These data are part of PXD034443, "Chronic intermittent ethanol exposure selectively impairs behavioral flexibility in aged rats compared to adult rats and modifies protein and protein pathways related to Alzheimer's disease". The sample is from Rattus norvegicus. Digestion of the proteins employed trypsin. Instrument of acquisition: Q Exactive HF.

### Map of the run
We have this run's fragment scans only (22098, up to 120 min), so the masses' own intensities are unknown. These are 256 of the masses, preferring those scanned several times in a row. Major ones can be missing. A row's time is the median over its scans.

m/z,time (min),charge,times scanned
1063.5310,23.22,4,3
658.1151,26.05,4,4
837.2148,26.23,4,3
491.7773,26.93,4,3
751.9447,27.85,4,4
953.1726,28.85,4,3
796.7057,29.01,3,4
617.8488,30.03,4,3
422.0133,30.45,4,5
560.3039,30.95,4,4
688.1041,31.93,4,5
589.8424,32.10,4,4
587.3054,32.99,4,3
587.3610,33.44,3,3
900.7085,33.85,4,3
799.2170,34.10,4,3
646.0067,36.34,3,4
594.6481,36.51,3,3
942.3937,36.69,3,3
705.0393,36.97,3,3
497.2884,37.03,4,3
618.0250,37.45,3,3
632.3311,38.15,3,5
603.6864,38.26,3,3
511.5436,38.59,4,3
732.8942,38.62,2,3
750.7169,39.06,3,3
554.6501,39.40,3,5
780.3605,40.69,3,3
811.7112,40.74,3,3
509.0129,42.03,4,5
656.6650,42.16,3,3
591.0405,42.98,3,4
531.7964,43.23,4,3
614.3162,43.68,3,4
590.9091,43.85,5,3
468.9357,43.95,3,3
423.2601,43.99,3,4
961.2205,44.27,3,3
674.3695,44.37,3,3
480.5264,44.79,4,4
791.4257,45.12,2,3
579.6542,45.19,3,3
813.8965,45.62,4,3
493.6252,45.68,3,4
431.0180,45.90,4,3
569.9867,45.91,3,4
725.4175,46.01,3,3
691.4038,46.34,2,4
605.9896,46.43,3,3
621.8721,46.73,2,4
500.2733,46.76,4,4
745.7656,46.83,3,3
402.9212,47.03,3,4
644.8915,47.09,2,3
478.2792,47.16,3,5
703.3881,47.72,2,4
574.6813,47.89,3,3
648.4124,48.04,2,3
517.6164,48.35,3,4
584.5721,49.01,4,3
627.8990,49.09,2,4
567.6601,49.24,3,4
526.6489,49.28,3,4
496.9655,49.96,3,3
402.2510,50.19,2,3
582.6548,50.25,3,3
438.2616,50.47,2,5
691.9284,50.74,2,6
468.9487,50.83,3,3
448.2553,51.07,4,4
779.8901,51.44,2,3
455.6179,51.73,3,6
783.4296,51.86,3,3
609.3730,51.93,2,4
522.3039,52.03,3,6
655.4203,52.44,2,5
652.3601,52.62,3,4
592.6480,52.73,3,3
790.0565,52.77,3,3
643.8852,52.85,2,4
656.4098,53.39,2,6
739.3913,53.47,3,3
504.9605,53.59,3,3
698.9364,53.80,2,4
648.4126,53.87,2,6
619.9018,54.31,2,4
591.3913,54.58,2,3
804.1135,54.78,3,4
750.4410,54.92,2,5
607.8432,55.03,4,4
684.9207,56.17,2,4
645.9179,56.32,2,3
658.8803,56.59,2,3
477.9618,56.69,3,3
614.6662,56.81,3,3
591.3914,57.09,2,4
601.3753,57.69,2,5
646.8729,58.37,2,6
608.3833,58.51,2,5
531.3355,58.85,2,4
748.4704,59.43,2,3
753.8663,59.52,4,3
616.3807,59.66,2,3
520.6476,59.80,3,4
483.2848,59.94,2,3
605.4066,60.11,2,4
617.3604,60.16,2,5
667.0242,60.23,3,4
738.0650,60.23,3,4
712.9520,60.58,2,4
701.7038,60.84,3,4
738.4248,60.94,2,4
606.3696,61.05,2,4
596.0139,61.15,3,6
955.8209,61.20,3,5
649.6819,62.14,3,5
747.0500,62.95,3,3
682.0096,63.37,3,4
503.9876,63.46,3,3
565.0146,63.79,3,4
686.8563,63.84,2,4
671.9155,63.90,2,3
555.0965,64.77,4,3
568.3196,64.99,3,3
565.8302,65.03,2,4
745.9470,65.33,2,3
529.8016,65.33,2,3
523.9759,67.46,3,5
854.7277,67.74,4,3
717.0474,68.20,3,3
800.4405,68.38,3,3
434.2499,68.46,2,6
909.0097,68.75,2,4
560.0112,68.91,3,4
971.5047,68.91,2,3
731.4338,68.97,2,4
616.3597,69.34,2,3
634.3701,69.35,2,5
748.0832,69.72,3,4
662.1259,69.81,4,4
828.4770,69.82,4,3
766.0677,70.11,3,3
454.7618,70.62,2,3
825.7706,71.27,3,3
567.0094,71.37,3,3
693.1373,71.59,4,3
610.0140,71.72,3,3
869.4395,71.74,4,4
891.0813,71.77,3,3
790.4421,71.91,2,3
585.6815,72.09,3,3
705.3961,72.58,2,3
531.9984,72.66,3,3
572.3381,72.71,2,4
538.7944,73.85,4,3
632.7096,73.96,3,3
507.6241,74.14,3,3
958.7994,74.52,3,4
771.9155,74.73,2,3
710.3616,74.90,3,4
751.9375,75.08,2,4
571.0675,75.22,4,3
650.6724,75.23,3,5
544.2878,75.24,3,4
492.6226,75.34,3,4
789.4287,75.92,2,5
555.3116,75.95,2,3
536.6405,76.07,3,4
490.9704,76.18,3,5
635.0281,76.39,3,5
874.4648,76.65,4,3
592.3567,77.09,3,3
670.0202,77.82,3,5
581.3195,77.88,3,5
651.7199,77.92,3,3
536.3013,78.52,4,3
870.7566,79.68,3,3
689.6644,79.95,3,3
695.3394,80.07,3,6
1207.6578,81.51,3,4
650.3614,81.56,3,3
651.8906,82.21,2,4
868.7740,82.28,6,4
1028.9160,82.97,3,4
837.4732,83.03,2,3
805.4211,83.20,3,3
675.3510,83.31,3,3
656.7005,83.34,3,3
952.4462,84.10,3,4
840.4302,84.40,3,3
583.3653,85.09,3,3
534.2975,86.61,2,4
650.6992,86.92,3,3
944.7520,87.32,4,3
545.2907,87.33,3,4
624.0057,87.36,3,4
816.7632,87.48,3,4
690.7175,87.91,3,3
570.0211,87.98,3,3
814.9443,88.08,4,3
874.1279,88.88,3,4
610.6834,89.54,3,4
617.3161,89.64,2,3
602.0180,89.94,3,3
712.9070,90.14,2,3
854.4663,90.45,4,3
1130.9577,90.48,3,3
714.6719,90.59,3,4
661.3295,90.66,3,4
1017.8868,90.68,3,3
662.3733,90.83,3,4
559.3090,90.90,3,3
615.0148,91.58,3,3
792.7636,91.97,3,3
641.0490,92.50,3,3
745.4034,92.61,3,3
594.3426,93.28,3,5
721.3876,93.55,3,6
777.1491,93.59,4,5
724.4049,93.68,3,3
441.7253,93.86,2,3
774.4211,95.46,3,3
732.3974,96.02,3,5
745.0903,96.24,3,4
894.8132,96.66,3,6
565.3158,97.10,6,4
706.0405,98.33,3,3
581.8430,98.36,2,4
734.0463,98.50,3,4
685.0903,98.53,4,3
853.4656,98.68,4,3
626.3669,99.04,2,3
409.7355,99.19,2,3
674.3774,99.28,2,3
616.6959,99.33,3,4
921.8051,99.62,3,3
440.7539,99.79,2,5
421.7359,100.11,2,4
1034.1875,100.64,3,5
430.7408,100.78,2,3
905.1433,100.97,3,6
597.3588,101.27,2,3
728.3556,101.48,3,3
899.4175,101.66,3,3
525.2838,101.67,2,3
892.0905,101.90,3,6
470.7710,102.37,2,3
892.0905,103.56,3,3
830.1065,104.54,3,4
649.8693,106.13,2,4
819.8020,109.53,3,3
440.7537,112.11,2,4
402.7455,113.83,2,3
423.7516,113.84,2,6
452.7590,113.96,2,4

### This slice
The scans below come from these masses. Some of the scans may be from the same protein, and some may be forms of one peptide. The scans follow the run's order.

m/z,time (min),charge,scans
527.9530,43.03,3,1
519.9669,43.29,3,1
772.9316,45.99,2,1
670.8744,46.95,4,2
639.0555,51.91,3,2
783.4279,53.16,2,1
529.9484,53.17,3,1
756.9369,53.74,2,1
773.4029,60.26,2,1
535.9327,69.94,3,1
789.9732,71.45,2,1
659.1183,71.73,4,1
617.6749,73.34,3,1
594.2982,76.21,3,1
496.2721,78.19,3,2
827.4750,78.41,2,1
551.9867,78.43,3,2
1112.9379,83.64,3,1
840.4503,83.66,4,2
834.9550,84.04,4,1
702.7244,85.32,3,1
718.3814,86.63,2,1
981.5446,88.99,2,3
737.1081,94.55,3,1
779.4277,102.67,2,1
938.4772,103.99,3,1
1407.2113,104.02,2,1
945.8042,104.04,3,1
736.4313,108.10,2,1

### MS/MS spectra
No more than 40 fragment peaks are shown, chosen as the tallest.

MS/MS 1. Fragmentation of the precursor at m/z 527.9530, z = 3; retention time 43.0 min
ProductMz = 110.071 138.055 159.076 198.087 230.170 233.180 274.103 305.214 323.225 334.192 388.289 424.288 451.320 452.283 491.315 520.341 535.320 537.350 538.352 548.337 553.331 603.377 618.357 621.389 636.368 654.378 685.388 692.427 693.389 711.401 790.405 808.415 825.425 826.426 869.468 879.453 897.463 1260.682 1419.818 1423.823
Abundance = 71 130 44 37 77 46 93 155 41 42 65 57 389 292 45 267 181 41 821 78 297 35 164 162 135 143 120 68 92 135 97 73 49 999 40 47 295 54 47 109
Possible peptides:
1) [TMTpro]-FTTGDAM[Oxidation]SK[TMTpro], 0.99
Source protein: Coactosin-like protein (Cotl1, B0BNA5)
Annotated peaks:
  451.320 y1 +K[TMTpro]
  538.352 y2 +S
  685.388 y3 +M[Oxidation]
  452.283 b1 +[TMTpro]-F
  553.331 b2 +T
  654.378 b3 +T
  711.401 b4 +G
  826.426 b5 +D
  897.463 b6 +A
  520.341 y2-H2O
  621.389 y3-CH4SO
  334.192 y3-H2O++
  692.427 y4-CH4SO
  535.320 b2-H2O
  636.368 b3-H2O
  693.389 b4-H2O
  808.415 b5-H2O
  879.453 b6-H2O
  424.288 a1
  869.468 a6
  159.076 internal-TG
  274.103 internal-TGD
  305.214 intact tag

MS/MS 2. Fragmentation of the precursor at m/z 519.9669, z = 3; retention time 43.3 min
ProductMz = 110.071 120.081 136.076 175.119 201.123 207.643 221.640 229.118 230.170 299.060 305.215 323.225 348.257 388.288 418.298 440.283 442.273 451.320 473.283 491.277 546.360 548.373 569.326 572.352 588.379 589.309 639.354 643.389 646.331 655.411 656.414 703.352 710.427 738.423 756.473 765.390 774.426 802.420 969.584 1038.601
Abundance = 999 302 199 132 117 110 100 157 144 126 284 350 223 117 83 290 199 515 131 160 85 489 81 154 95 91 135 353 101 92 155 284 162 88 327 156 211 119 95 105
Possible peptides:
1) [TMTpro]-HM[Oxidation]GGVLAVANIR, 0.99
Source protein: Prolyl endopeptidase (Prep, O70196)
Annotated peaks:
  175.119 y1 +R
  473.283 y4 +ANI
  572.352 y5 +V
  643.389 y6 +A
  756.473 y7 +L
  969.584 y10 +GGV
  442.273 b1 +[TMTpro]-H
  221.640 b1++
  589.309 b2 +M[Oxidation]
  646.331 b3 +G
  703.352 b4 +G
  802.420 b5 +V
  639.354 b4-CH4SO
  738.423 b5-CH4SO
  774.426 a5
  110.071 imm H
  305.215 intact tag

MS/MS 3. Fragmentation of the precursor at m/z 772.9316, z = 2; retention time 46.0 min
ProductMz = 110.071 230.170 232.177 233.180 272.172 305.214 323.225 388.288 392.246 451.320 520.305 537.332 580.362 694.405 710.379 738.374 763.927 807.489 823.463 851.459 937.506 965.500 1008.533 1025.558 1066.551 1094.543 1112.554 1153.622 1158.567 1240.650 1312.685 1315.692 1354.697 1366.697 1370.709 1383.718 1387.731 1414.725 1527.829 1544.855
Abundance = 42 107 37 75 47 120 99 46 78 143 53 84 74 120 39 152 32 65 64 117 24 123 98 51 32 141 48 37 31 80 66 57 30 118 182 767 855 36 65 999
Possible peptides:
1) [TMTpro]-SQW[Dioxidation]LNEK[TMTpro], 0.90
Source protein: Glutathione S-transferase Mu 7 (Gstm7, P08009) (or a close relative)
Annotated peaks:
  451.320 y1 +K[TMTpro]
  580.362 y2 +E
  694.405 y3 +N
  807.489 y4 +L
  1025.558 y5 +W[Dioxidation]
  1153.622 y6 +Q
  392.246 b1 +[TMTpro]-S
  520.305 b2 +Q
  738.374 b3 +W[Dioxidation]
  851.459 b4 +L
  965.500 b5 +N
  1094.543 b6 +E
  1008.533 y5-NH3
  710.379 a3
  823.463 a4
  937.506 a5
  1066.551 a6
  763.927 precursor-H2O++
  1544.855 precursor
  305.214 intact tag

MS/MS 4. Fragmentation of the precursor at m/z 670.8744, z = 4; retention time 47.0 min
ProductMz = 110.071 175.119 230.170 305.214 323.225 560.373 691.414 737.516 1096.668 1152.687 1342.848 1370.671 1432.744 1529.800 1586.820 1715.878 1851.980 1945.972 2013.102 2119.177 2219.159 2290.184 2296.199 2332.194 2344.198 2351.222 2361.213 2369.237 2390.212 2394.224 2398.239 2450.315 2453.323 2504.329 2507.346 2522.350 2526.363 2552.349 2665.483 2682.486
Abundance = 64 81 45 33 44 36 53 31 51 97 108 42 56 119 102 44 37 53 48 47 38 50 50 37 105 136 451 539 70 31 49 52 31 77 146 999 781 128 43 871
Possible peptides: unidentified

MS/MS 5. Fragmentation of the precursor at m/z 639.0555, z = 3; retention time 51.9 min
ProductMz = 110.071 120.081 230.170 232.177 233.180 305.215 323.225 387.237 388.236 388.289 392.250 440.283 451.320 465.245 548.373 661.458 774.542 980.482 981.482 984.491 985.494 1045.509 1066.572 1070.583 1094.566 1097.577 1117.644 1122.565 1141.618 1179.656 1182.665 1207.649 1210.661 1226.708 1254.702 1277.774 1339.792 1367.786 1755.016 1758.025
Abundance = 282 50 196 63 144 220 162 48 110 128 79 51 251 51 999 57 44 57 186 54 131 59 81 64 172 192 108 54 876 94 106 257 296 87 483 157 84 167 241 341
Possible peptides:
1) [TMTpro]-C[Carbamidomethyl]K[TMTpro]EDLIPK[TMTpro], 0.99
Source protein: Adhesion G protein-coupled receptor E2 (Adgre1, Q5Y4N8)
Annotated peaks:
  451.320 y1 +K[TMTpro]
  548.373 y2 +P
  661.458 y3 +I
  774.542 y4 +L
  465.245 b1 +[TMTpro]-C[Carbamidomethyl]
  1141.618 b4 +K[TMTpro]ED
  1254.702 b5 +L
  1367.786 b6 +I
  1226.708 a5
  1339.792 a6
  305.215 intact tag

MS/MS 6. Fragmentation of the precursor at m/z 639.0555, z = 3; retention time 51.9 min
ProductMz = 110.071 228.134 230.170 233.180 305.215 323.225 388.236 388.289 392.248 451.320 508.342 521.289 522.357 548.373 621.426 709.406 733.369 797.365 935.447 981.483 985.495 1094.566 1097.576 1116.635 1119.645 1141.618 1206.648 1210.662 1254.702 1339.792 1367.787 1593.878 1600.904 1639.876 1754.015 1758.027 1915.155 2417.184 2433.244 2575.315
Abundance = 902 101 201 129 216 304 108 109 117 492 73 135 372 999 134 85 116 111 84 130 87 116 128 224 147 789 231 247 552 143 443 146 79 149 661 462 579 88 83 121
The same precursor as scan 5 and at about the same time. Recurring here: scan 5's b4, b5, b6, y1 and y2.
Possible peptides:
1) [TMTpro]-C[Carbamidomethyl]K[TMTpro]EDLIPK[TMTpro], 0.99
Source protein: Adhesion G protein-coupled receptor E2 (Adgre1, Q5Y4N8)
Annotated peaks:
  451.320 y1 +K[TMTpro]
  548.373 y2 +P
  1141.618 b4
  1254.702 b5 +L
  1367.787 b6 +I
  1339.792 a6
  1915.155 precursor
  305.215 intact tag

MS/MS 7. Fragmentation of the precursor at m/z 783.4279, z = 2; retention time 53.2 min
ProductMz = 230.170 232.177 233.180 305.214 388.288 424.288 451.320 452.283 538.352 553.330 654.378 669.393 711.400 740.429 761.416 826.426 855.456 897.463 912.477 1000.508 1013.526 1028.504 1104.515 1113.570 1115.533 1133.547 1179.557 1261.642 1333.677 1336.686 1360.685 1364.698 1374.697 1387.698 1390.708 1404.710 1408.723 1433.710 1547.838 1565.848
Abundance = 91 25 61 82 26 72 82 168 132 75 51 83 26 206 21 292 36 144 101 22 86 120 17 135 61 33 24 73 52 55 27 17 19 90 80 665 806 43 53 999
Against scan 1, this peptide measures about 16.00 Da lighter. Recurring here: that scan's b1, b2, b3, b4, b5, b6, y1 and y2. Moved by the same mass: scan 1's y3 to 669.393.
Possible peptides:
1) [TMTpro]-FTTGDAMSK[TMTpro], 0.99
Source protein: Coactosin-like protein (Cotl1, B0BNA5)
Annotated peaks:
  451.320 y1 +K[TMTpro]
  538.352 y2 +S
  669.393 y3 +M
  740.429 y4 +A
  855.456 y5 +D
  912.477 y6 +G
  1013.526 y7 +T
  452.283 b1 +[TMTpro]-F
  553.330 b2 +T
  654.378 b3 +T
  711.400 b4 +G
  826.426 b5 +D
  897.463 b6 +A
  1028.504 b7 +M
  1115.533 b8 +S
  424.288 a1
  1000.508 a7
  1565.848 precursor
  305.214 intact tag

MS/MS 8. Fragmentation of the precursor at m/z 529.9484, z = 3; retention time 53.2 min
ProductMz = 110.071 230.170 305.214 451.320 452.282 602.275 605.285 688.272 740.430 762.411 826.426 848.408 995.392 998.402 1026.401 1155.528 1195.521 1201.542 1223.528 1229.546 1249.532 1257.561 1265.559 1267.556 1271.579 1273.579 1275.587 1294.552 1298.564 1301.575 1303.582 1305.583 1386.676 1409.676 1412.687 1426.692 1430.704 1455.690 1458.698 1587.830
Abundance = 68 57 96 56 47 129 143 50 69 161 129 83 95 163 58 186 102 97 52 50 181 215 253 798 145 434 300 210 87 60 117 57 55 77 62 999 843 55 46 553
Possible peptides:
1) [TMTpro]-FTTGDAMSK[TMTpro] with a sodium ion in place of a proton (+21.982 Da) (unlocalised), 0.40
2) something else, 0.60
Source protein: Coactosin-like protein (Cotl1, B0BNA5), if the peptide is right
Annotated peaks:
  451.320 y1 +K[TMTpro]
  740.430 y4 +AMS
  452.282 b1 +[TMTpro]-F
  848.408 b5
  1587.830 precursor
  305.214 intact tag

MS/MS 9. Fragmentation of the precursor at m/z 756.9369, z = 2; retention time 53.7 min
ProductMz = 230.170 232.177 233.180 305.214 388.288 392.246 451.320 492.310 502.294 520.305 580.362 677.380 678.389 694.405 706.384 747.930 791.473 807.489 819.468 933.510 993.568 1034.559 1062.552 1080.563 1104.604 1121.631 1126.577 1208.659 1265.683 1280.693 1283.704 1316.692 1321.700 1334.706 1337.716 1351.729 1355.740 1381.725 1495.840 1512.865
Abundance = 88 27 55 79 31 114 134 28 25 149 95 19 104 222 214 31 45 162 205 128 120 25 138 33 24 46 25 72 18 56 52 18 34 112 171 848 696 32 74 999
Against scan 3, this peptide measures about 31.99 Da lighter. The peaks in common include scan 3's b1, b2, y1, y2, y3 and y4. Moved by the same mass: that scan's b3 to 706.384, b4 to 819.468, b5 to 933.510, b6 to 1062.552, y5 to 993.568.
Possible peptides:
1) [TMTpro]-SQWLNEK[TMTpro], 0.99
Source protein: Glutathione S-transferase Mu 7 (Gstm7, P08009) (or a close relative)
Annotated peaks:
  451.320 y1 +K[TMTpro]
  580.362 y2 +E
  694.405 y3 +N
  807.489 y4 +L
  993.568 y5 +W
  1121.631 y6 +Q
  392.246 b1 +[TMTpro]-S
  520.305 b2 +Q
  706.384 b3 +W
  819.468 b4 +L
  933.510 b5 +N
  1062.552 b6 +E
  677.380 y3-NH3
  1104.604 y6-NH3
  502.294 b2-H2O
  492.310 a2
  678.389 a3
  791.473 a4
  1034.559 a6
  747.930 precursor-H2O++
  1512.865 precursor
  305.214 intact tag

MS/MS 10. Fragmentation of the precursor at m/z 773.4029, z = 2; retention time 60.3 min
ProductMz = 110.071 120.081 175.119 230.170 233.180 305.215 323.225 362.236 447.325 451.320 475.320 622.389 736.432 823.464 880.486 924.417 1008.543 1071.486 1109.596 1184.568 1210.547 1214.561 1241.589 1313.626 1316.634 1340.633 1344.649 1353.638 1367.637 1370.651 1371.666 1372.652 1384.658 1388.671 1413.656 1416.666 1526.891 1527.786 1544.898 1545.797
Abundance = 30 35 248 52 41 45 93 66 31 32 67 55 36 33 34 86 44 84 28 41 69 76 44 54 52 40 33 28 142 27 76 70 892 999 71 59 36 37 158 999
Possible peptides:
1) [TMTpro]-GLFGGSGQTFDR, 0.99
Source protein: Syntaxin binding protein 5L (Stxbp5l, D3ZU84)
Annotated peaks:
  175.119 y1 +R
  924.417 y9
  1071.486 y10 +F
  1184.568 y11 +L
  362.236 b1 +[TMTpro]-G
  475.320 b2 +L
  622.389 b3 +F
  736.432 b5 +GG
  823.464 b6 +S
  880.486 b7 +G
  1008.543 b8 +Q
  1109.596 b9 +T
  447.325 a2
  1545.797 precursor
  120.081 imm F
  305.215 intact tag

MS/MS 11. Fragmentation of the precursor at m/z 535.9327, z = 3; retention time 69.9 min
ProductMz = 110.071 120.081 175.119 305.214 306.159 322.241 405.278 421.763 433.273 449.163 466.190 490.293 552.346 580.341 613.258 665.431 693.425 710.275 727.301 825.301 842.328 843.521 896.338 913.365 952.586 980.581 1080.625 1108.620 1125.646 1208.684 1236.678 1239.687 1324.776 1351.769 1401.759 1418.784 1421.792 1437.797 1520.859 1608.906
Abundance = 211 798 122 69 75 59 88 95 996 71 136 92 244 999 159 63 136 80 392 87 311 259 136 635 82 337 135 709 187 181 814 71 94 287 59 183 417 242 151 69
Possible peptides:
1) [TMTpro]-QFIADNFC[Carbamidomethyl]MR, 0.99
Source protein: Syntaxin binding protein 5L (Stxbp5l, D3ZU84)
Annotated peaks:
  175.119 y1 +R
  306.159 y2 +M
  466.190 y3 +C[Carbamidomethyl]
  613.258 y4 +F
  727.301 y5 +N
  842.328 y6 +D
  913.365 y7 +A
  433.273 b1 +[TMTpro]-Q
  580.341 b2 +F
  693.425 b3 +I
  449.163 y3-NH3
  710.275 y5-NH3
  825.301 y6-NH3
  896.338 y7-NH3
  405.278 a1
  552.346 a2
  665.431 a3
  120.081 imm F
  305.214 intact tag

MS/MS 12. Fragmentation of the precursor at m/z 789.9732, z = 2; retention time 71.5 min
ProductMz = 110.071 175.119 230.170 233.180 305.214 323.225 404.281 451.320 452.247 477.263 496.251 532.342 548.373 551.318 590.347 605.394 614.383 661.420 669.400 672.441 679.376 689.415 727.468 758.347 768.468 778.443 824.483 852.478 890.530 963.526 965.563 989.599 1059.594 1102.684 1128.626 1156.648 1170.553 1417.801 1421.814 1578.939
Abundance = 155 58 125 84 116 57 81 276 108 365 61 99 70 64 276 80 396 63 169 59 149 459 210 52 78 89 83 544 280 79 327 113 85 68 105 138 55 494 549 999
Possible peptides:
1) [TMTpro]-GDIVYIYK[TMTpro], 0.99
Source protein: Sorbin and SH3 domain containing 1 (Sorbs1, A0ABK0LDC1)
Annotated peaks:
  451.320 y1 +K[TMTpro]
  614.383 y2 +Y
  727.468 y3 +I
  890.530 y4 +Y
  989.599 y5 +V
  1102.684 y6 +I
  477.263 b2 +[TMTpro]-GD
  590.347 b3 +I
  689.415 b4 +V
  852.478 b5 +Y
  965.563 b6 +I
  1128.626 b7 +Y
  661.420 a4
  824.483 a5
  1578.939 precursor
  305.214 intact tag

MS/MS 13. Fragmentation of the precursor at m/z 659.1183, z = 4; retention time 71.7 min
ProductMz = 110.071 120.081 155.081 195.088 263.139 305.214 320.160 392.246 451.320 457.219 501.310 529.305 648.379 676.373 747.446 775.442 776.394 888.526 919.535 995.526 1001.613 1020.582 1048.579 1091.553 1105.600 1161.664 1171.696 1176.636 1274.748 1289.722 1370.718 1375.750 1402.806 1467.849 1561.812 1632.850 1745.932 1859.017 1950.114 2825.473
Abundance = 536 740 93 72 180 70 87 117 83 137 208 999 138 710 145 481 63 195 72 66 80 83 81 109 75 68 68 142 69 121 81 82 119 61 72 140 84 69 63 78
Possible peptides:
1) [TMTpro]-SHFVLIAGEPLREPVVQHGPF, 0.99
Source protein: Pirin (Pir, Q5M827)
Annotated peaks:
  263.139 y2 +PF
  320.160 y3 +G
  457.219 y4 +H
  1375.750 y12
  1561.812 y14 +GE
  1632.850 y15 +A
  1745.932 y16 +I
  1859.017 y17 +L
  392.246 b1 +[TMTpro]-S
  529.305 b2 +H
  676.373 b3 +F
  775.442 b4 +V
  888.526 b5 +L
  1001.613 b6 +I
  501.310 b6++
  1950.114 b15
  648.379 a3
  747.446 a4
  155.081 internal-GP
  195.088 internal-HG
  110.071 imm H
  120.081 imm F
  305.214 intact tag

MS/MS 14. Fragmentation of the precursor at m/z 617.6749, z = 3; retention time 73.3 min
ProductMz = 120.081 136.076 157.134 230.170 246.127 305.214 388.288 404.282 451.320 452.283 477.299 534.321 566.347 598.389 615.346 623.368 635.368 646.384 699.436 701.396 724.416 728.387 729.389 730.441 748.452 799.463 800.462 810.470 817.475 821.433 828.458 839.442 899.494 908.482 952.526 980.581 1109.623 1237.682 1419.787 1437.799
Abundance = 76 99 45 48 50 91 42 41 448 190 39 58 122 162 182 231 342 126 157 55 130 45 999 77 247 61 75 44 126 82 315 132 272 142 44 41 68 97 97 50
Possible peptides:
1) [TMTpro]-FYNVALDTGDK[TMTpro], 0.99
Source protein: Cysteine sulfinic acid decarboxylase (Csad, Q64611)
Annotated peaks:
  451.320 y1 +K[TMTpro]
  566.347 y2 +D
  623.368 y3 +G
  724.416 y4 +T
  839.442 y5 +D
  952.526 y6 +L
  452.283 b1 +[TMTpro]-F
  615.346 b2 +Y
  729.389 b3 +N
  828.458 b4 +V
  899.494 b5 +A
  821.433 y5-H2O
  701.396 a3
  800.462 a4
  120.081 imm F
  136.076 imm Y
  305.214 intact tag

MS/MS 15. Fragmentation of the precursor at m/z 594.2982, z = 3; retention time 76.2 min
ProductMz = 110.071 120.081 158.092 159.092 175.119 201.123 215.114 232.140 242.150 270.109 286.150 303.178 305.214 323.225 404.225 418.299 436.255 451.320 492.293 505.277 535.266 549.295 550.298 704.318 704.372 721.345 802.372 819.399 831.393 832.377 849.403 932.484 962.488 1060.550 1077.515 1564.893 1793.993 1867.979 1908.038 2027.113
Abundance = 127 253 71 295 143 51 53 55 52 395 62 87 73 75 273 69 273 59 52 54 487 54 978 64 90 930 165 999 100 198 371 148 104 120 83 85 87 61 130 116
Possible peptides:
1) [TMTpro]-MNPGDLQWMTAGR, 0.99
Source protein: Pirin (Pir, Q5M827)
Annotated peaks:
  175.119 y1 +R
  232.140 y2 +G
  303.178 y3 +A
  404.225 y4 +T
  535.266 y5 +M
  721.345 y6 +W
  849.403 y7 +Q
  962.488 y8 +L
  1077.515 y9 +D
  436.255 b1 +[TMTpro]-M
  550.298 b2 +N
  704.372 b4 +PG
  819.399 b5 +D
  932.484 b6 +L
  1060.550 b7 +Q
  158.092 y1-NH3
  215.114 y2-NH3
  286.150 y3-NH3
  704.318 y6-NH3
  831.393 y7-H2O
  832.377 y7-NH3
  802.372 b5-NH3
  242.150 internal-LQ
  270.109 internal-PGD
  159.092 imm W
  305.214 intact tag

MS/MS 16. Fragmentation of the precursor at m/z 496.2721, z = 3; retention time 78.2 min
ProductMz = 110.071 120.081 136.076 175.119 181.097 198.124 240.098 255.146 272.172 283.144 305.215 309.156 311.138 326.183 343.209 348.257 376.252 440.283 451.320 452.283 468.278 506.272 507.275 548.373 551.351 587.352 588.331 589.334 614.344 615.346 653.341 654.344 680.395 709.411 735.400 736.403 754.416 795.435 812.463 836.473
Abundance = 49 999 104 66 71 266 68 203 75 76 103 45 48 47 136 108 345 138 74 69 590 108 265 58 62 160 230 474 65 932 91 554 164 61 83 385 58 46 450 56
Possible peptides:
1) [TMTpro]-APDFVFYAPR, 0.99
Source protein: Radixin (Rdx, Q5PQK5) (or a close relative)
Annotated peaks:
  175.119 y1 +R
  272.172 y2 +P
  343.209 y3 +A
  506.272 y4 +Y
  653.341 y5 +F
  376.252 b1 +[TMTpro]-A
  588.331 b3 +PD
  735.400 b4 +F
  255.146 y2-NH3
  326.183 y3-NH3
  348.257 a1
  120.081 imm F
  136.076 imm Y
  305.215 intact tag

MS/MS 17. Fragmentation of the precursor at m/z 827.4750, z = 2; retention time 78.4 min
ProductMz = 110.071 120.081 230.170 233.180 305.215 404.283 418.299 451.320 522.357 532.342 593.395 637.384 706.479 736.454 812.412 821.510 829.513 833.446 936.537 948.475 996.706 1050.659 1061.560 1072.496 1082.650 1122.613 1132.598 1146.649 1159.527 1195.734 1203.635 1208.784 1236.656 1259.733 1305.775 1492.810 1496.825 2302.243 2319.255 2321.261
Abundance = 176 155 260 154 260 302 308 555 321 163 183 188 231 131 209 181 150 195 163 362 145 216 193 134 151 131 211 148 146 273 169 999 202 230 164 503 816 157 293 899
Possible peptides:
1) [TMTpro]-INWDDLAAK[TMTpro], 0.99
Source protein: Ribosomal protein S6 kinase (Rps6ka5, D3ZY17)
Annotated peaks:
  451.320 y1 +K[TMTpro]
  522.357 y2 +A
  593.395 y3 +A
  706.479 y4 +L
  821.510 y5 +D
  936.537 y6 +D
  1122.613 y7 +W
  1236.656 y8 +N
  418.299 b1 +[TMTpro]-I
  532.342 b2 +N
  833.446 b4 +WD
  948.475 b5 +D
  1061.560 b6 +L
  1132.598 b7 +A
  1203.635 b8 +A
  305.215 intact tag

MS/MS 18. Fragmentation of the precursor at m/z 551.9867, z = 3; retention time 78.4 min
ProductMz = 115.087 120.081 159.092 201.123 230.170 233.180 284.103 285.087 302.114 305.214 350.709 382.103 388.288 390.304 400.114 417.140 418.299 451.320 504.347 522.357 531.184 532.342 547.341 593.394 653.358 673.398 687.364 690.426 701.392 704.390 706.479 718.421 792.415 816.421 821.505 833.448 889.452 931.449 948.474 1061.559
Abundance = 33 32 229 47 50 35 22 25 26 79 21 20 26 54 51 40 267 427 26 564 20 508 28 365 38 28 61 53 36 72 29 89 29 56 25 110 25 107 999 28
The same neutral mass as scan 17, in a different charge state and at about the same time. Shared peaks include that scan's b4, b5, b6, y1, y2, y3, y4 and y5.
Possible peptides:
1) [TMTpro]-INWDDLAAK[TMTpro], 0.99
Source protein: Ribosomal protein S6 kinase (Rps6ka5, D3ZY17)
Annotated peaks:
  451.320 y1 +K[TMTpro]
  522.357 y2 +A
  593.394 y3 +A
  706.479 y4 +L
  821.505 y5 +D
  418.299 b1 +[TMTpro]-I
  532.342 b2 +N
  718.421 b3 +W
  833.448 b4 +D
  948.474 b5 +D
  1061.559 b6 +L
  701.392 b3-NH3
  816.421 b4-NH3
  931.449 b5-NH3
  390.304 a1
  504.347 a2
  690.426 a3
  302.114 internal-WD
  417.140 internal-WDD
  531.184 internal-NWDD
  159.092 imm W
  305.214 intact tag

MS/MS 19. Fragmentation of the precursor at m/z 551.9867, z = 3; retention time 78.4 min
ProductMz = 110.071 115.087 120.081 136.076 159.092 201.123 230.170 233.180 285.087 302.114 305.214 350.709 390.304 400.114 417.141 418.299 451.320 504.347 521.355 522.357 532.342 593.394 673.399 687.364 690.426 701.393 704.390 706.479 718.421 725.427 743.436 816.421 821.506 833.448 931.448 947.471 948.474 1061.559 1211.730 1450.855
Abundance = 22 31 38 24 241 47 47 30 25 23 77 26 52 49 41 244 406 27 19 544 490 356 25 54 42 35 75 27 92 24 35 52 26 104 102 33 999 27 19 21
The same precursor as scan 18 and at about the same time. Shared peaks include scan 18's b4, b5, b6, y1, y2, y3, y4 and y5.
Possible peptides:
1) [TMTpro]-INWDDLAAK[TMTpro], 0.99
Source protein: Ribosomal protein S6 kinase (Rps6ka5, D3ZY17)
Annotated peaks:
  451.320 y1 +K[TMTpro]
  522.357 y2 +A
  593.394 y3 +A
  706.479 y4 +L
  821.506 y5 +D
  418.299 b1 +[TMTpro]-I
  532.342 b2 +N
  718.421 b3 +W
  833.448 b4 +D
  948.474 b5 +D
  1061.559 b6 +L
  701.393 b3-NH3
  816.421 b4-NH3
  931.448 b5-NH3
  390.304 a1
  504.347 a2
  690.426 a3
  302.114 internal-WD
  417.141 internal-WDD
  159.092 imm W
  305.214 intact tag

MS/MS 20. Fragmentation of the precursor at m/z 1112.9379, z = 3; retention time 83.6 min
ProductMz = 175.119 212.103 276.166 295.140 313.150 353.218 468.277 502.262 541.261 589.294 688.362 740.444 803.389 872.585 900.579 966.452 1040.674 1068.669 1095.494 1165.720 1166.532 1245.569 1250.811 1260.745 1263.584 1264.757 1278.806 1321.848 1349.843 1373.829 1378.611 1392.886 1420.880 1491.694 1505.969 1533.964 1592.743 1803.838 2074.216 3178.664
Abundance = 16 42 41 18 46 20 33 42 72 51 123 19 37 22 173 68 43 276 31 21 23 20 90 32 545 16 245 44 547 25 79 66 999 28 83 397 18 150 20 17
Possible peptides:
1) [TMTpro]-YK[TMTpro]PAPLAALPNTLDPAEYDVSPETR, 0.99
Source protein: NADH dehydrogenase [ubiquinone] 1 beta subcomplex subunit 4 (Ndufb4, A0A8I5ZPY8)
Annotated peaks:
  175.119 y1 +R
  276.166 y2 +T
  502.262 y4 +PE
  589.294 y5 +S
  688.362 y6 +V
  803.389 y7 +D
  966.452 y8 +Y
  1095.494 y9 +E
  1166.532 y10 +A
  1263.584 y11 +P
  1378.611 y12 +D
  1491.694 y13 +L
  1592.743 y14 +T
  1803.838 y16 +PN
  468.277 b1 +[TMTpro]-Y
  900.579 b2 +K[TMTpro]
  1068.669 b4 +PA
  1165.720 b5 +P
  1278.806 b6 +L
  1349.843 b7 +A
  1420.880 b8 +A
  1533.964 b9 +L
  2074.216 b14
  1245.569 y11-H2O
  872.585 a2
  1040.674 a4
  1250.811 a6
  1321.848 a7
  1392.886 a8
  1505.969 a9
  212.103 internal-PN
  295.140 internal-PNT-H2O
  313.150 internal-PNT
  353.218 internal-APLA
  541.261 internal-PNTLD

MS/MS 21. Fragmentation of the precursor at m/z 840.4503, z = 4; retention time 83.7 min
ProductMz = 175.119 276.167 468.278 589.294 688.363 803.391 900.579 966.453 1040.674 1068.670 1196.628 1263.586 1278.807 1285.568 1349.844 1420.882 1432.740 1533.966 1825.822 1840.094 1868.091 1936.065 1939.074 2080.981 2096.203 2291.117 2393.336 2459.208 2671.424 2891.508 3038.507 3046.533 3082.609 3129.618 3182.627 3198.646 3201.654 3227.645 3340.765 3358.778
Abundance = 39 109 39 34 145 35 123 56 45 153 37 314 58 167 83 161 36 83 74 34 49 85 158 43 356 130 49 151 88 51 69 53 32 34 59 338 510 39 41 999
Relative to scan 20, this peptide measures about 21.98 Da heavier. Recurring here: scan 20's b9, y1, y2, y5, y6, y7, y8 and y11. Shifted by that mass: scan 20's b14 to 2096.203, y16 to 1825.822.
Possible peptides:
1) [TMTpro]-YK[TMTpro]PAPLAALPNTLDPAEYDVSPETR and a sodium ion in place of a proton (+21.982 Da), position not fixed by the fragments, 0.90
Source protein: NADH dehydrogenase [ubiquinone] 1 beta subcomplex subunit 4 (Ndufb4, A0A8I5ZPY8)
Annotated peaks:
  175.119 y1 +R
  276.167 y2 +T
  589.294 y5 +SPE
  688.363 y6 +V
  803.391 y7 +D
  966.453 y8 +Y
  1263.586 y11 +PAE
  1825.822 y16
  2080.981 y19 +AAL
  2291.117 y21 +PL
  2459.208 y23 +PA
  2891.508 y24 +K[TMTpro]
  468.278 b1 +[TMTpro]-Y
  900.579 b2 +K[TMTpro]
  1068.670 b4 +PA
  1278.807 b6 +PL
  1349.844 b7 +A
  1420.882 b8 +A
  1533.966 b9 +L
  2096.203 b14
  2393.336 b17 +PAE
  2671.424 b19 +YD
  1040.674 a4
  3358.778 precursor

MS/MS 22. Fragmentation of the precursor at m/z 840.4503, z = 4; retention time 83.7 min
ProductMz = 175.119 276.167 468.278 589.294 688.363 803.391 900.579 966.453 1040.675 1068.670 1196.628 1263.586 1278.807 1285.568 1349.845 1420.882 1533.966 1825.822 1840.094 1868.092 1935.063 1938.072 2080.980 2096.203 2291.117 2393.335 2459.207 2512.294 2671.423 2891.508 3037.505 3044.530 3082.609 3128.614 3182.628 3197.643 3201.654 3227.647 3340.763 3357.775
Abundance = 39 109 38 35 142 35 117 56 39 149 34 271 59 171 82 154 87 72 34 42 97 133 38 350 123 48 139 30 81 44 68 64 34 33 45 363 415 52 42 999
The same precursor as scan 21 and at about the same time. The peaks in common include scan 21's y7, y8, y11, y16, y19, y21, y23 and y24.
Possible peptides:
1) [TMTpro]-YK[TMTpro]PAPLAALPNTLDPAEYDVSPETR and a sodium ion in place of a proton (+21.982 Da), position not fixed by the fragments, 0.90
Source protein: NADH dehydrogenase [ubiquinone] 1 beta subcomplex subunit 4 (Ndufb4, A0A8I5ZPY8)
Annotated peaks:
  175.119 y1 +R
  276.167 y2 +T
  589.294 y5 +SPE
  688.363 y6 +V
  803.391 y7 +D
  966.453 y8 +Y
  1263.586 y11 +PAE
  1825.822 y16
  2080.980 y19 +AAL
  2291.117 y21 +PL
  2459.207 y23 +PA
  2891.508 y24 +K[TMTpro]
  468.278 b1 +[TMTpro]-Y
  900.579 b2 +K[TMTpro]
  1068.670 b4 +PA
  1278.807 b6 +PL
  1349.845 b7 +A
  1420.882 b8 +A
  1533.966 b9 +L
  2096.203 b14
  2393.335 b17 +PAE
  2671.423 b19 +YD
  1040.675 a4

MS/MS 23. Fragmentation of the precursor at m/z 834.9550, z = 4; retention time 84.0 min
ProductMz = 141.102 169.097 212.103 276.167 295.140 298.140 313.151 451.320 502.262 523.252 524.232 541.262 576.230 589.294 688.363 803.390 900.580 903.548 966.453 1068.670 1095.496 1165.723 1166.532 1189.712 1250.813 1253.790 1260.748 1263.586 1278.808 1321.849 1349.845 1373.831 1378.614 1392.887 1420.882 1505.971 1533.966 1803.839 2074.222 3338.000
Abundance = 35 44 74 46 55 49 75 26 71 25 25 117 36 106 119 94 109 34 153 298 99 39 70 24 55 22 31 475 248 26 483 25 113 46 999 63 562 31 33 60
The same neutral mass as scan 20, at another charge and at about the same time. Recurring here: scan 20's y6, y7, y8, y9, y10, y11, y12 and y16.
Possible peptides:
1) [TMTpro]-YK[TMTpro]PAPLAALPNTLDPAEYDVSPETR, 0.99
Source protein: NADH dehydrogenase [ubiquinone] 1 beta subcomplex subunit 4 (Ndufb4, A0A8I5ZPY8)
Annotated peaks:
  276.167 y2 +TR
  502.262 y4 +PE
  589.294 y5 +S
  688.363 y6 +V
  803.390 y7 +D
  966.453 y8 +Y
  1095.496 y9 +E
  1166.532 y10 +A
  1263.586 y11 +P
  1378.614 y12 +D
  1803.839 y16
  900.580 b2 +[TMTpro]-YK[TMTpro]
  1068.670 b4 +PA
  1165.723 b5 +P
  1278.808 b6 +L
  1349.845 b7 +A
  1420.882 b8 +A
  1533.966 b9 +L
  2074.222 b14
  1250.813 a6
  1321.849 a7
  1392.887 a8
  1505.971 a9
  141.102 internal-PA-CO
  169.097 internal-PA
  212.103 internal-PN
  295.140 internal-PNT-H2O
  298.140 internal-PAE
  313.151 internal-PNT
  541.262 internal-PNTLD
  576.230 internal-PAEYD

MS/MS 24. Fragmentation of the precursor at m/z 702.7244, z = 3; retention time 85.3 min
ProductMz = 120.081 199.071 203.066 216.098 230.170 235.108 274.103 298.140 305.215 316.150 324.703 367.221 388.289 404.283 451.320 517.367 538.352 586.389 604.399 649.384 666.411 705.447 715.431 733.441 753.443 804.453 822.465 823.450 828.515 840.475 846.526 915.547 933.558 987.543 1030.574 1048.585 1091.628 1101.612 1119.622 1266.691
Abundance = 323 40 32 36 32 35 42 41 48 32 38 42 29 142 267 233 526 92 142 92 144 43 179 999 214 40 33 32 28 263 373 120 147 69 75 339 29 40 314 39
Possible peptides:
1) [TMTpro]-VISELSDAFSSQSK[TMTpro], 0.99
Source protein: Sorbin and SH3 domain containing 1 (Sorbs1, A0ABK0LDC1)
Annotated peaks:
  451.320 y1 +K[TMTpro]
  538.352 y2 +S
  666.411 y3 +Q
  753.443 y4 +S
  840.475 y5 +S
  987.543 y6 +F
  404.283 b1 +[TMTpro]-V
  517.367 b2 +I
  604.399 b3 +S
  733.441 b4 +E
  846.526 b5 +L
  933.558 b6 +S
  1048.585 b7 +D
  1119.622 b8 +A
  1266.691 b9 +F
  649.384 y3-NH3
  324.703 y3-H2O++
  822.465 y5-H2O
  823.450 y5-NH3
  586.389 b3-H2O
  715.431 b4-H2O
  828.515 b5-H2O
  915.547 b6-H2O
  1030.574 b7-H2O
  1101.612 b8-H2O
  705.447 a4
  1091.628 a8
  203.066 internal-SD
  216.098 internal-SQ
  235.108 internal-FS
  274.103 internal-SDA
  298.140 internal-LSD-H2O
  316.150 internal-LSD
  120.081 imm F
  305.215 intact tag

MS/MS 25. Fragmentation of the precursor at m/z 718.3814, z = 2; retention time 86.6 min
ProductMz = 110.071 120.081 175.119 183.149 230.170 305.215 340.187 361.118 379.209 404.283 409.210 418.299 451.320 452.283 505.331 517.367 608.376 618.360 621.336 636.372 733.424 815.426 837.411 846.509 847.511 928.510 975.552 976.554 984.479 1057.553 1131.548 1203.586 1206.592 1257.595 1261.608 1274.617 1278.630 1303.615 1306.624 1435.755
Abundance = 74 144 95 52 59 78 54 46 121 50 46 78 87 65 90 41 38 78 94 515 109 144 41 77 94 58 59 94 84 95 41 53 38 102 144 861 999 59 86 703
Possible peptides:
1) [TMTpro]-FFSELEFGR, 0.99
Source protein: Sorbin and SH3 domain containing 1 (Sorbs1, A0ABK0LDC1)
Annotated peaks:
  175.119 y1 +R
  379.209 y3 +FG
  621.336 y5 +LE
  837.411 y7 +SE
  984.479 y8 +F
  452.283 b1 +[TMTpro]-F
  815.426 b4 +FSE
  928.510 b5 +L
  1057.553 b6 +E
  1435.755 precursor
  120.081 imm F
  305.215 intact tag

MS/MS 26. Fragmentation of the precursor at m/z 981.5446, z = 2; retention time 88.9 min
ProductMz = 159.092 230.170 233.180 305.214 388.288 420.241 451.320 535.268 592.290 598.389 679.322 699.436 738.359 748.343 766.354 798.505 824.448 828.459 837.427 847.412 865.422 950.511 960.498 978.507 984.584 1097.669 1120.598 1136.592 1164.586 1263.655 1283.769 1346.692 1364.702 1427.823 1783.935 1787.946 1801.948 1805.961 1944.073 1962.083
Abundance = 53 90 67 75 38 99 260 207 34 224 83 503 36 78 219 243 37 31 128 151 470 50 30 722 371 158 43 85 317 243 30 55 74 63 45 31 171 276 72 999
Possible peptides:
1) [TMTpro]-DDGSSVIWVTFK[TMTpro], 0.99
Source protein: Coactosin-like protein (Cotl1, B0BNA5)
Annotated peaks:
  451.320 y1 +K[TMTpro]
  598.389 y2 +F
  699.436 y3 +T
  798.505 y4 +V
  984.584 y5 +W
  1097.669 y6 +I
  1283.769 y8 +SV
  1427.823 y10 +GS
  420.241 b1 +[TMTpro]-D
  535.268 b2 +D
  592.290 b3 +G
  679.322 b4 +S
  766.354 b5 +S
  865.422 b6 +V
  978.507 b7 +I
  1164.586 b8 +W
  1263.655 b9 +V
  1364.702 b10 +T
  748.343 b5-H2O
  847.412 b6-H2O
  960.498 b7-H2O
  1346.692 b10-H2O
  738.359 a5
  837.427 a6
  950.511 a7
  1136.592 a8
  1962.083 precursor
  159.092 imm W
  305.214 intact tag

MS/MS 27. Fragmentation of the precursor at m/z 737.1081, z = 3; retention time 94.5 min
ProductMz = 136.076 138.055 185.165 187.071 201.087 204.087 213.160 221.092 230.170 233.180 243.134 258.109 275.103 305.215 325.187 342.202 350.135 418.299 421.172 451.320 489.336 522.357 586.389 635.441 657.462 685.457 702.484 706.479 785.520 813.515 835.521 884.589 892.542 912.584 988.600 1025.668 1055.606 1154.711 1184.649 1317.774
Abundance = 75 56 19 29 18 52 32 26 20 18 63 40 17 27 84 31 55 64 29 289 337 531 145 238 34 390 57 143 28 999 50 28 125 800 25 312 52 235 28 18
Possible peptides:
1) [TMTpro]-LAPVQVLEYGEAIAK[TMTpro], 0.99
Source protein: Sorbin and SH3 domain containing 1 (Sorbs1, A0ABK0LDC1)
Annotated peaks:
  451.320 y1 +K[TMTpro]
  522.357 y2 +A
  635.441 y3 +I
  706.479 y4 +A
  835.521 y5 +E
  892.542 y6 +G
  1055.606 y7 +Y
  1184.649 y8 +E
  418.299 b1 +[TMTpro]-L
  489.336 b2 +A
  586.389 b3 +P
  685.457 b4 +V
  813.515 b5 +Q
  912.584 b6 +V
  1025.668 b7 +L
  1154.711 b8 +E
  1317.774 b9 +Y
  657.462 a4
  785.520 a5
  884.589 a6
  185.165 internal-VL-CO
  187.071 internal-GE
  201.087 internal-EA
  213.160 internal-VL
  221.092 internal-YG
  243.134 internal-LE
  258.109 internal-GEA
  325.187 internal-PVQ
  342.202 internal-VLE
  350.135 internal-EYG
  421.172 internal-YGEA
  136.076 imm Y
  305.215 intact tag

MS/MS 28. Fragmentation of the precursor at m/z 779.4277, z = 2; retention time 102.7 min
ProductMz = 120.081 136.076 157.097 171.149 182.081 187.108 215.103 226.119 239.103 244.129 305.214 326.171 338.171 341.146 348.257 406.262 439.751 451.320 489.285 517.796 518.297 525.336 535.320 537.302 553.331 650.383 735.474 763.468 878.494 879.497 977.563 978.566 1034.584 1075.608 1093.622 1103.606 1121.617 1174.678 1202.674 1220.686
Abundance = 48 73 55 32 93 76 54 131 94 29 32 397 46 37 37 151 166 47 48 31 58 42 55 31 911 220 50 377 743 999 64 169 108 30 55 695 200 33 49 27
Possible peptides:
1) [TMTpro]-TFPLDVGSVVGY, 0.99
Source protein: Prolyl endopeptidase (Prep, O70196)
Annotated peaks:
  182.081 y1 +Y
  239.103 y2 +G
  338.171 y3 +V
  406.262 b1 +[TMTpro]-T
  553.331 b2 +F
  650.383 b3 +P
  763.468 b4 +L
  878.494 b5 +D
  977.563 b6 +V
  1034.584 b7 +G
  1121.617 b8 +S
  1220.686 b9 +V
  535.320 b2-H2O
  1103.606 b8-H2O
  1202.674 b9-H2O
  525.336 a2
  735.474 a4
  1093.622 a8
  157.097 internal-VG
  187.108 internal-SV
  215.103 internal-DV
  226.119 internal-VGS-H2O
  244.129 internal-VGS
  326.171 internal-PLD
  120.081 imm F
  136.076 imm Y
  305.214 intact tag

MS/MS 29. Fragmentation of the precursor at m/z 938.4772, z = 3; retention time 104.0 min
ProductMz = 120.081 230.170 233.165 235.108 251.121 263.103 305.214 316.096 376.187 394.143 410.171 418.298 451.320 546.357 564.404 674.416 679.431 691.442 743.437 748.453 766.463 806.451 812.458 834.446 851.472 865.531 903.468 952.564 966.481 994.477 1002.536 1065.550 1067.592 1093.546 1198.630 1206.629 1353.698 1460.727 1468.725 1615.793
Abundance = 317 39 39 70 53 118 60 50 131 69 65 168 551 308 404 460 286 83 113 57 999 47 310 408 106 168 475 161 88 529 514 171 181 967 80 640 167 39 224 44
Possible peptides:
1) [TMTpro]-LQQC[Carbamidomethyl]C[Carbamidomethyl]VLFDFMDSVSDLK[TMTpro], 0.99
Source protein: Serine/threonine-protein phosphatase 2A 56 kDa regulatory subunit (Ppp2r5a, D3ZDI7)
Annotated peaks:
  451.320 y1 +K[TMTpro]
  564.404 y2 +L
  679.431 y3 +D
  766.463 y4 +S
  865.531 y5 +V
  952.564 y6 +S
  1067.592 y7 +D
  1198.630 y8 +M
  1460.727 y10 +DF
  418.298 b1 +[TMTpro]-L
  546.357 b2 +Q
  674.416 b3 +Q
  834.446 b4 +C[Carbamidomethyl]
  994.477 b5 +C[Carbamidomethyl]
  1093.546 b6 +V
  1206.629 b7 +L
  1353.698 b8 +F
  1468.725 b9 +D
  1615.793 b10 +F
  748.453 y4-H2O
  806.451 a4
  966.481 a5
  1065.550 a6
  235.108 internal-FD-CO
  263.103 internal-FD
  376.187 internal-LFD
  394.143 internal-DFM
  410.171 internal-FDF
  120.081 imm F
  305.214 intact tag

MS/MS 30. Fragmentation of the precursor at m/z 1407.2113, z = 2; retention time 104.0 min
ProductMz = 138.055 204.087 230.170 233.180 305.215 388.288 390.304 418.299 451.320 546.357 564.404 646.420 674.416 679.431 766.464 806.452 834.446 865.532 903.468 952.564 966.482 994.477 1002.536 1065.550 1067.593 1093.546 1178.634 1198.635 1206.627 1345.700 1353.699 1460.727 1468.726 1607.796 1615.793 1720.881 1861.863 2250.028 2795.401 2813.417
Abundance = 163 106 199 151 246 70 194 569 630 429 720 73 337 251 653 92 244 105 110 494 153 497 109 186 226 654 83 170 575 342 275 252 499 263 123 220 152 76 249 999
The same neutral mass as scan 29, at another charge and at about the same time. Shared peaks include that scan's y2, y3, y4, y5, y6, y7, y8 and y10.
Possible peptides:
1) [TMTpro]-LQQC[Carbamidomethyl]C[Carbamidomethyl]VLFDFMDSVSDLK[TMTpro], 0.99
Source protein: Serine/threonine-protein phosphatase 2A 56 kDa regulatory subunit (Ppp2r5a, D3ZDI7)
Annotated peaks:
  451.320 y1 +K[TMTpro]
  564.404 y2 +L
  679.431 y3 +D
  766.464 y4 +S
  865.532 y5 +V
  952.564 y6 +S
  1067.593 y7 +D
  1198.635 y8 +M
  1345.700 y9 +F
  1460.727 y10 +D
  1607.796 y11 +F
  1720.881 y12 +L
  418.299 b1 +[TMTpro]-L
  546.357 b2 +Q
  674.416 b3 +Q
  834.446 b4 +C[Carbamidomethyl]
  994.477 b5 +C[Carbamidomethyl]
  1093.546 b6 +V
  1206.627 b7 +L
  1353.699 b8 +F
  1468.726 b9 +D
  1615.793 b10 +F
  1861.863 b12 +MD
  2250.028 b16
  390.304 a1
  646.420 a3
  806.452 a4
  966.482 a5
  1065.550 a6
  1178.634 a7
  2813.417 precursor
  305.215 intact tag

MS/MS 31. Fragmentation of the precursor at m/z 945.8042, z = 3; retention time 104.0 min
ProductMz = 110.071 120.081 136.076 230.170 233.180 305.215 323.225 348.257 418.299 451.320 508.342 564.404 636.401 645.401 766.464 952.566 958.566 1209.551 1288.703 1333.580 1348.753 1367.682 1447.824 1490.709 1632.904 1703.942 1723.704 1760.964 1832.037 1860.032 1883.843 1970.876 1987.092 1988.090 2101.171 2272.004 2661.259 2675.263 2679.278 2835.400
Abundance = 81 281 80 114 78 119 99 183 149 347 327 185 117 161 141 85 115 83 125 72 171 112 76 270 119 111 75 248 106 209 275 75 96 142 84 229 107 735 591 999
Possible peptides:
1) [TMTpro]-LQQC[Carbamidomethyl]C[Carbamidomethyl]VLFDFMDSVSDLK[TMTpro], carrying a sodium ion in place of a proton (+21.982 Da) at an undetermined site, 0.40
2) something else, 0.60
Source protein: Serine/threonine-protein phosphatase 2A 56 kDa regulatory subunit (Ppp2r5a, D3ZDI7), if the peptide is right
Annotated peaks:
  451.320 y1 +K[TMTpro]
  564.404 y2 +L
  766.464 y4 +SD
  952.566 y6 +SV
  1209.551 y17++
  418.299 b1 +[TMTpro]-L
  1490.709 b9
  1883.843 b12 +FMD
  1970.876 b13 +S
  2272.004 b16 +VSD
  2835.400 precursor
  120.081 imm F
  305.215 intact tag

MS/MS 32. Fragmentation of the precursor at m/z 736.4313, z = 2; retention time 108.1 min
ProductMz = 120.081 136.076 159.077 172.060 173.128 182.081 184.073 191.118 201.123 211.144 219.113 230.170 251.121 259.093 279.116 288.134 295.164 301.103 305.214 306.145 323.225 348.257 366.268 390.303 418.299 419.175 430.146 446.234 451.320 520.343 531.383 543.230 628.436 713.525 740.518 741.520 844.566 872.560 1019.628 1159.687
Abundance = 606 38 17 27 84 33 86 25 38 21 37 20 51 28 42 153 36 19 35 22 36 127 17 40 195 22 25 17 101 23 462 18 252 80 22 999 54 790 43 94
Possible peptides:
1) [TMTpro]-ILPIMFASLY, 0.99
Source protein: Serine/threonine-protein phosphatase 2A 56 kDa regulatory subunit (Ppp2r5a, D3ZDI7)
Annotated peaks:
  182.081 y1 +Y
  295.164 y2 +L
  418.299 b1 +[TMTpro]-I
  531.383 b2 +L
  628.436 b3 +P
  741.520 b4 +I
  872.560 b5 +M
  1019.628 b6 +F
  1159.687 b8-H2O
  390.303 a1
  713.525 a4
  844.566 a5
  159.077 internal-AS
  173.128 internal-SL-CO
  191.118 internal-FA-CO
  201.123 internal-SL
  211.144 internal-LP
  219.113 internal-FA
  251.121 internal-MF-CO
  279.116 internal-MF
  288.134 internal-FAS-H2O
  306.145 internal-FAS
  120.081 imm F
  136.076 imm Y
  305.214 intact tag

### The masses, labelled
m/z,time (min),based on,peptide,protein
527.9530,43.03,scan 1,[TMTpro]-FTTGDAM[Oxidation]SK[TMTpro],Cotl1
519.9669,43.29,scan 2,[TMTpro]-HM[Oxidation]GGVLAVANIR,Prep
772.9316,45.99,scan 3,[TMTpro]-SQW[Dioxidation]LNEK[TMTpro],Gstm7 (or a close relative)
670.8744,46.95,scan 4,unlabelled,-
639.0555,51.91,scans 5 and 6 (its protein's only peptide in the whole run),[TMTpro]-C[Carbamidomethyl]K[TMTpro]EDLIPK[TMTpro],Adgre1 (rests on one peptide)
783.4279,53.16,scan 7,[TMTpro]-FTTGDAMSK[TMTpro],Cotl1
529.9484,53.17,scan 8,"[TMTpro]-FTTGDAMSK[TMTpro], carrying a sodium ion in place of a proton (+21.982 Da) at an undetermined site (only a guess)","Cotl1, if the peptide is right"
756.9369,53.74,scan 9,[TMTpro]-SQWLNEK[TMTpro],Gstm7 (or a close relative)
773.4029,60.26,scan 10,[TMTpro]-GLFGGSGQTFDR,Stxbp5l
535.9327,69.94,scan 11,[TMTpro]-QFIADNFC[Carbamidomethyl]MR,Stxbp5l
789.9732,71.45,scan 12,[TMTpro]-GDIVYIYK[TMTpro],Sorbs1
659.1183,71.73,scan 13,[TMTpro]-SHFVLIAGEPLREPVVQHGPF,Pir
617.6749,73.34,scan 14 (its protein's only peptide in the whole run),[TMTpro]-FYNVALDTGDK[TMTpro],Csad (rests on one peptide)
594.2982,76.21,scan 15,[TMTpro]-MNPGDLQWMTAGR,Pir
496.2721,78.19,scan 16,[TMTpro]-APDFVFYAPR,Rdx (or a close relative)
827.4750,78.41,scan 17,[TMTpro]-INWDDLAAK[TMTpro],Rps6ka5
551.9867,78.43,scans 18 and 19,[TMTpro]-INWDDLAAK[TMTpro],Rps6ka5
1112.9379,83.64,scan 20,[TMTpro]-YK[TMTpro]PAPLAALPNTLDPAEYDVSPETR,Ndufb4
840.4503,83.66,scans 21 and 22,[TMTpro]-YK[TMTpro]PAPLAALPNTLDPAEYDVSPETR with a sodium ion in place of a proton (+21.982 Da) (unlocalised),Ndufb4
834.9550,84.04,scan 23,[TMTpro]-YK[TMTpro]PAPLAALPNTLDPAEYDVSPETR,Ndufb4
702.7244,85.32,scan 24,[TMTpro]-VISELSDAFSSQSK[TMTpro],Sorbs1
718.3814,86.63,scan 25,[TMTpro]-FFSELEFGR,Sorbs1
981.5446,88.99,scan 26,[TMTpro]-DDGSSVIWVTFK[TMTpro],Cotl1
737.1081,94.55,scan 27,[TMTpro]-LAPVQVLEYGEAIAK[TMTpro],Sorbs1
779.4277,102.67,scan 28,[TMTpro]-TFPLDVGSVVGY,Prep
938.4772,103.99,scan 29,[TMTpro]-LQQC[Carbamidomethyl]C[Carbamidomethyl]VLFDFMDSVSDLK[TMTpro],Ppp2r5a
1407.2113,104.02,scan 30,[TMTpro]-LQQC[Carbamidomethyl]C[Carbamidomethyl]VLFDFMDSVSDLK[TMTpro],Ppp2r5a
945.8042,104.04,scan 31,[TMTpro]-LQQC[Carbamidomethyl]C[Carbamidomethyl]VLFDFMDSVSDLK[TMTpro] + a sodium ion in place of a proton (+21.982 Da) (site open) (only a guess),"Ppp2r5a, if the peptide is right"
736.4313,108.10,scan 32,[TMTpro]-ILPIMFASLY,Ppp2r5a

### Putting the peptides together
- Scans 1, 7 and 26: 2 peptides of Coactosin-like protein (Cotl1, B0BNA5). These scans cover residues 19-30 and 64-72 of its 142 residues. Scan 8 may belong here too.
- Scans 2 and 28: 2 peptides of Prolyl endopeptidase (Prep, O70196). These scans cover residues 374-385 and 494-505 of its 710 residues.
- Scans 10 and 11: 2 peptides of Syntaxin binding protein 5L (Stxbp5l, D3ZU84). These scans cover residues 699-708 and 1084-1095 of its 1185 residues.
- Scans 12, 24, 25 and 27: 4 peptides of Sorbin and SH3 domain containing 1 (Sorbs1, A0ABK0LDC1). These scans cover residues 399-407, 1135-1142, 1179-1193 and 1416-1429 of its 1623 residues.
- Scans 13 and 15: 2 peptides of Pirin (Pir, Q5M827). These scans cover residues 85-97 and 236-256 of its 291 residues.
- Scans 29, 30 and 32: 2 peptides of Serine/threonine-protein phosphatase 2A 56 kDa regulatory subunit (Ppp2r5a, D3ZDI7). These scans cover residues 75-92 and 391-400 of its 486 residues. Scan 31 may belong here too.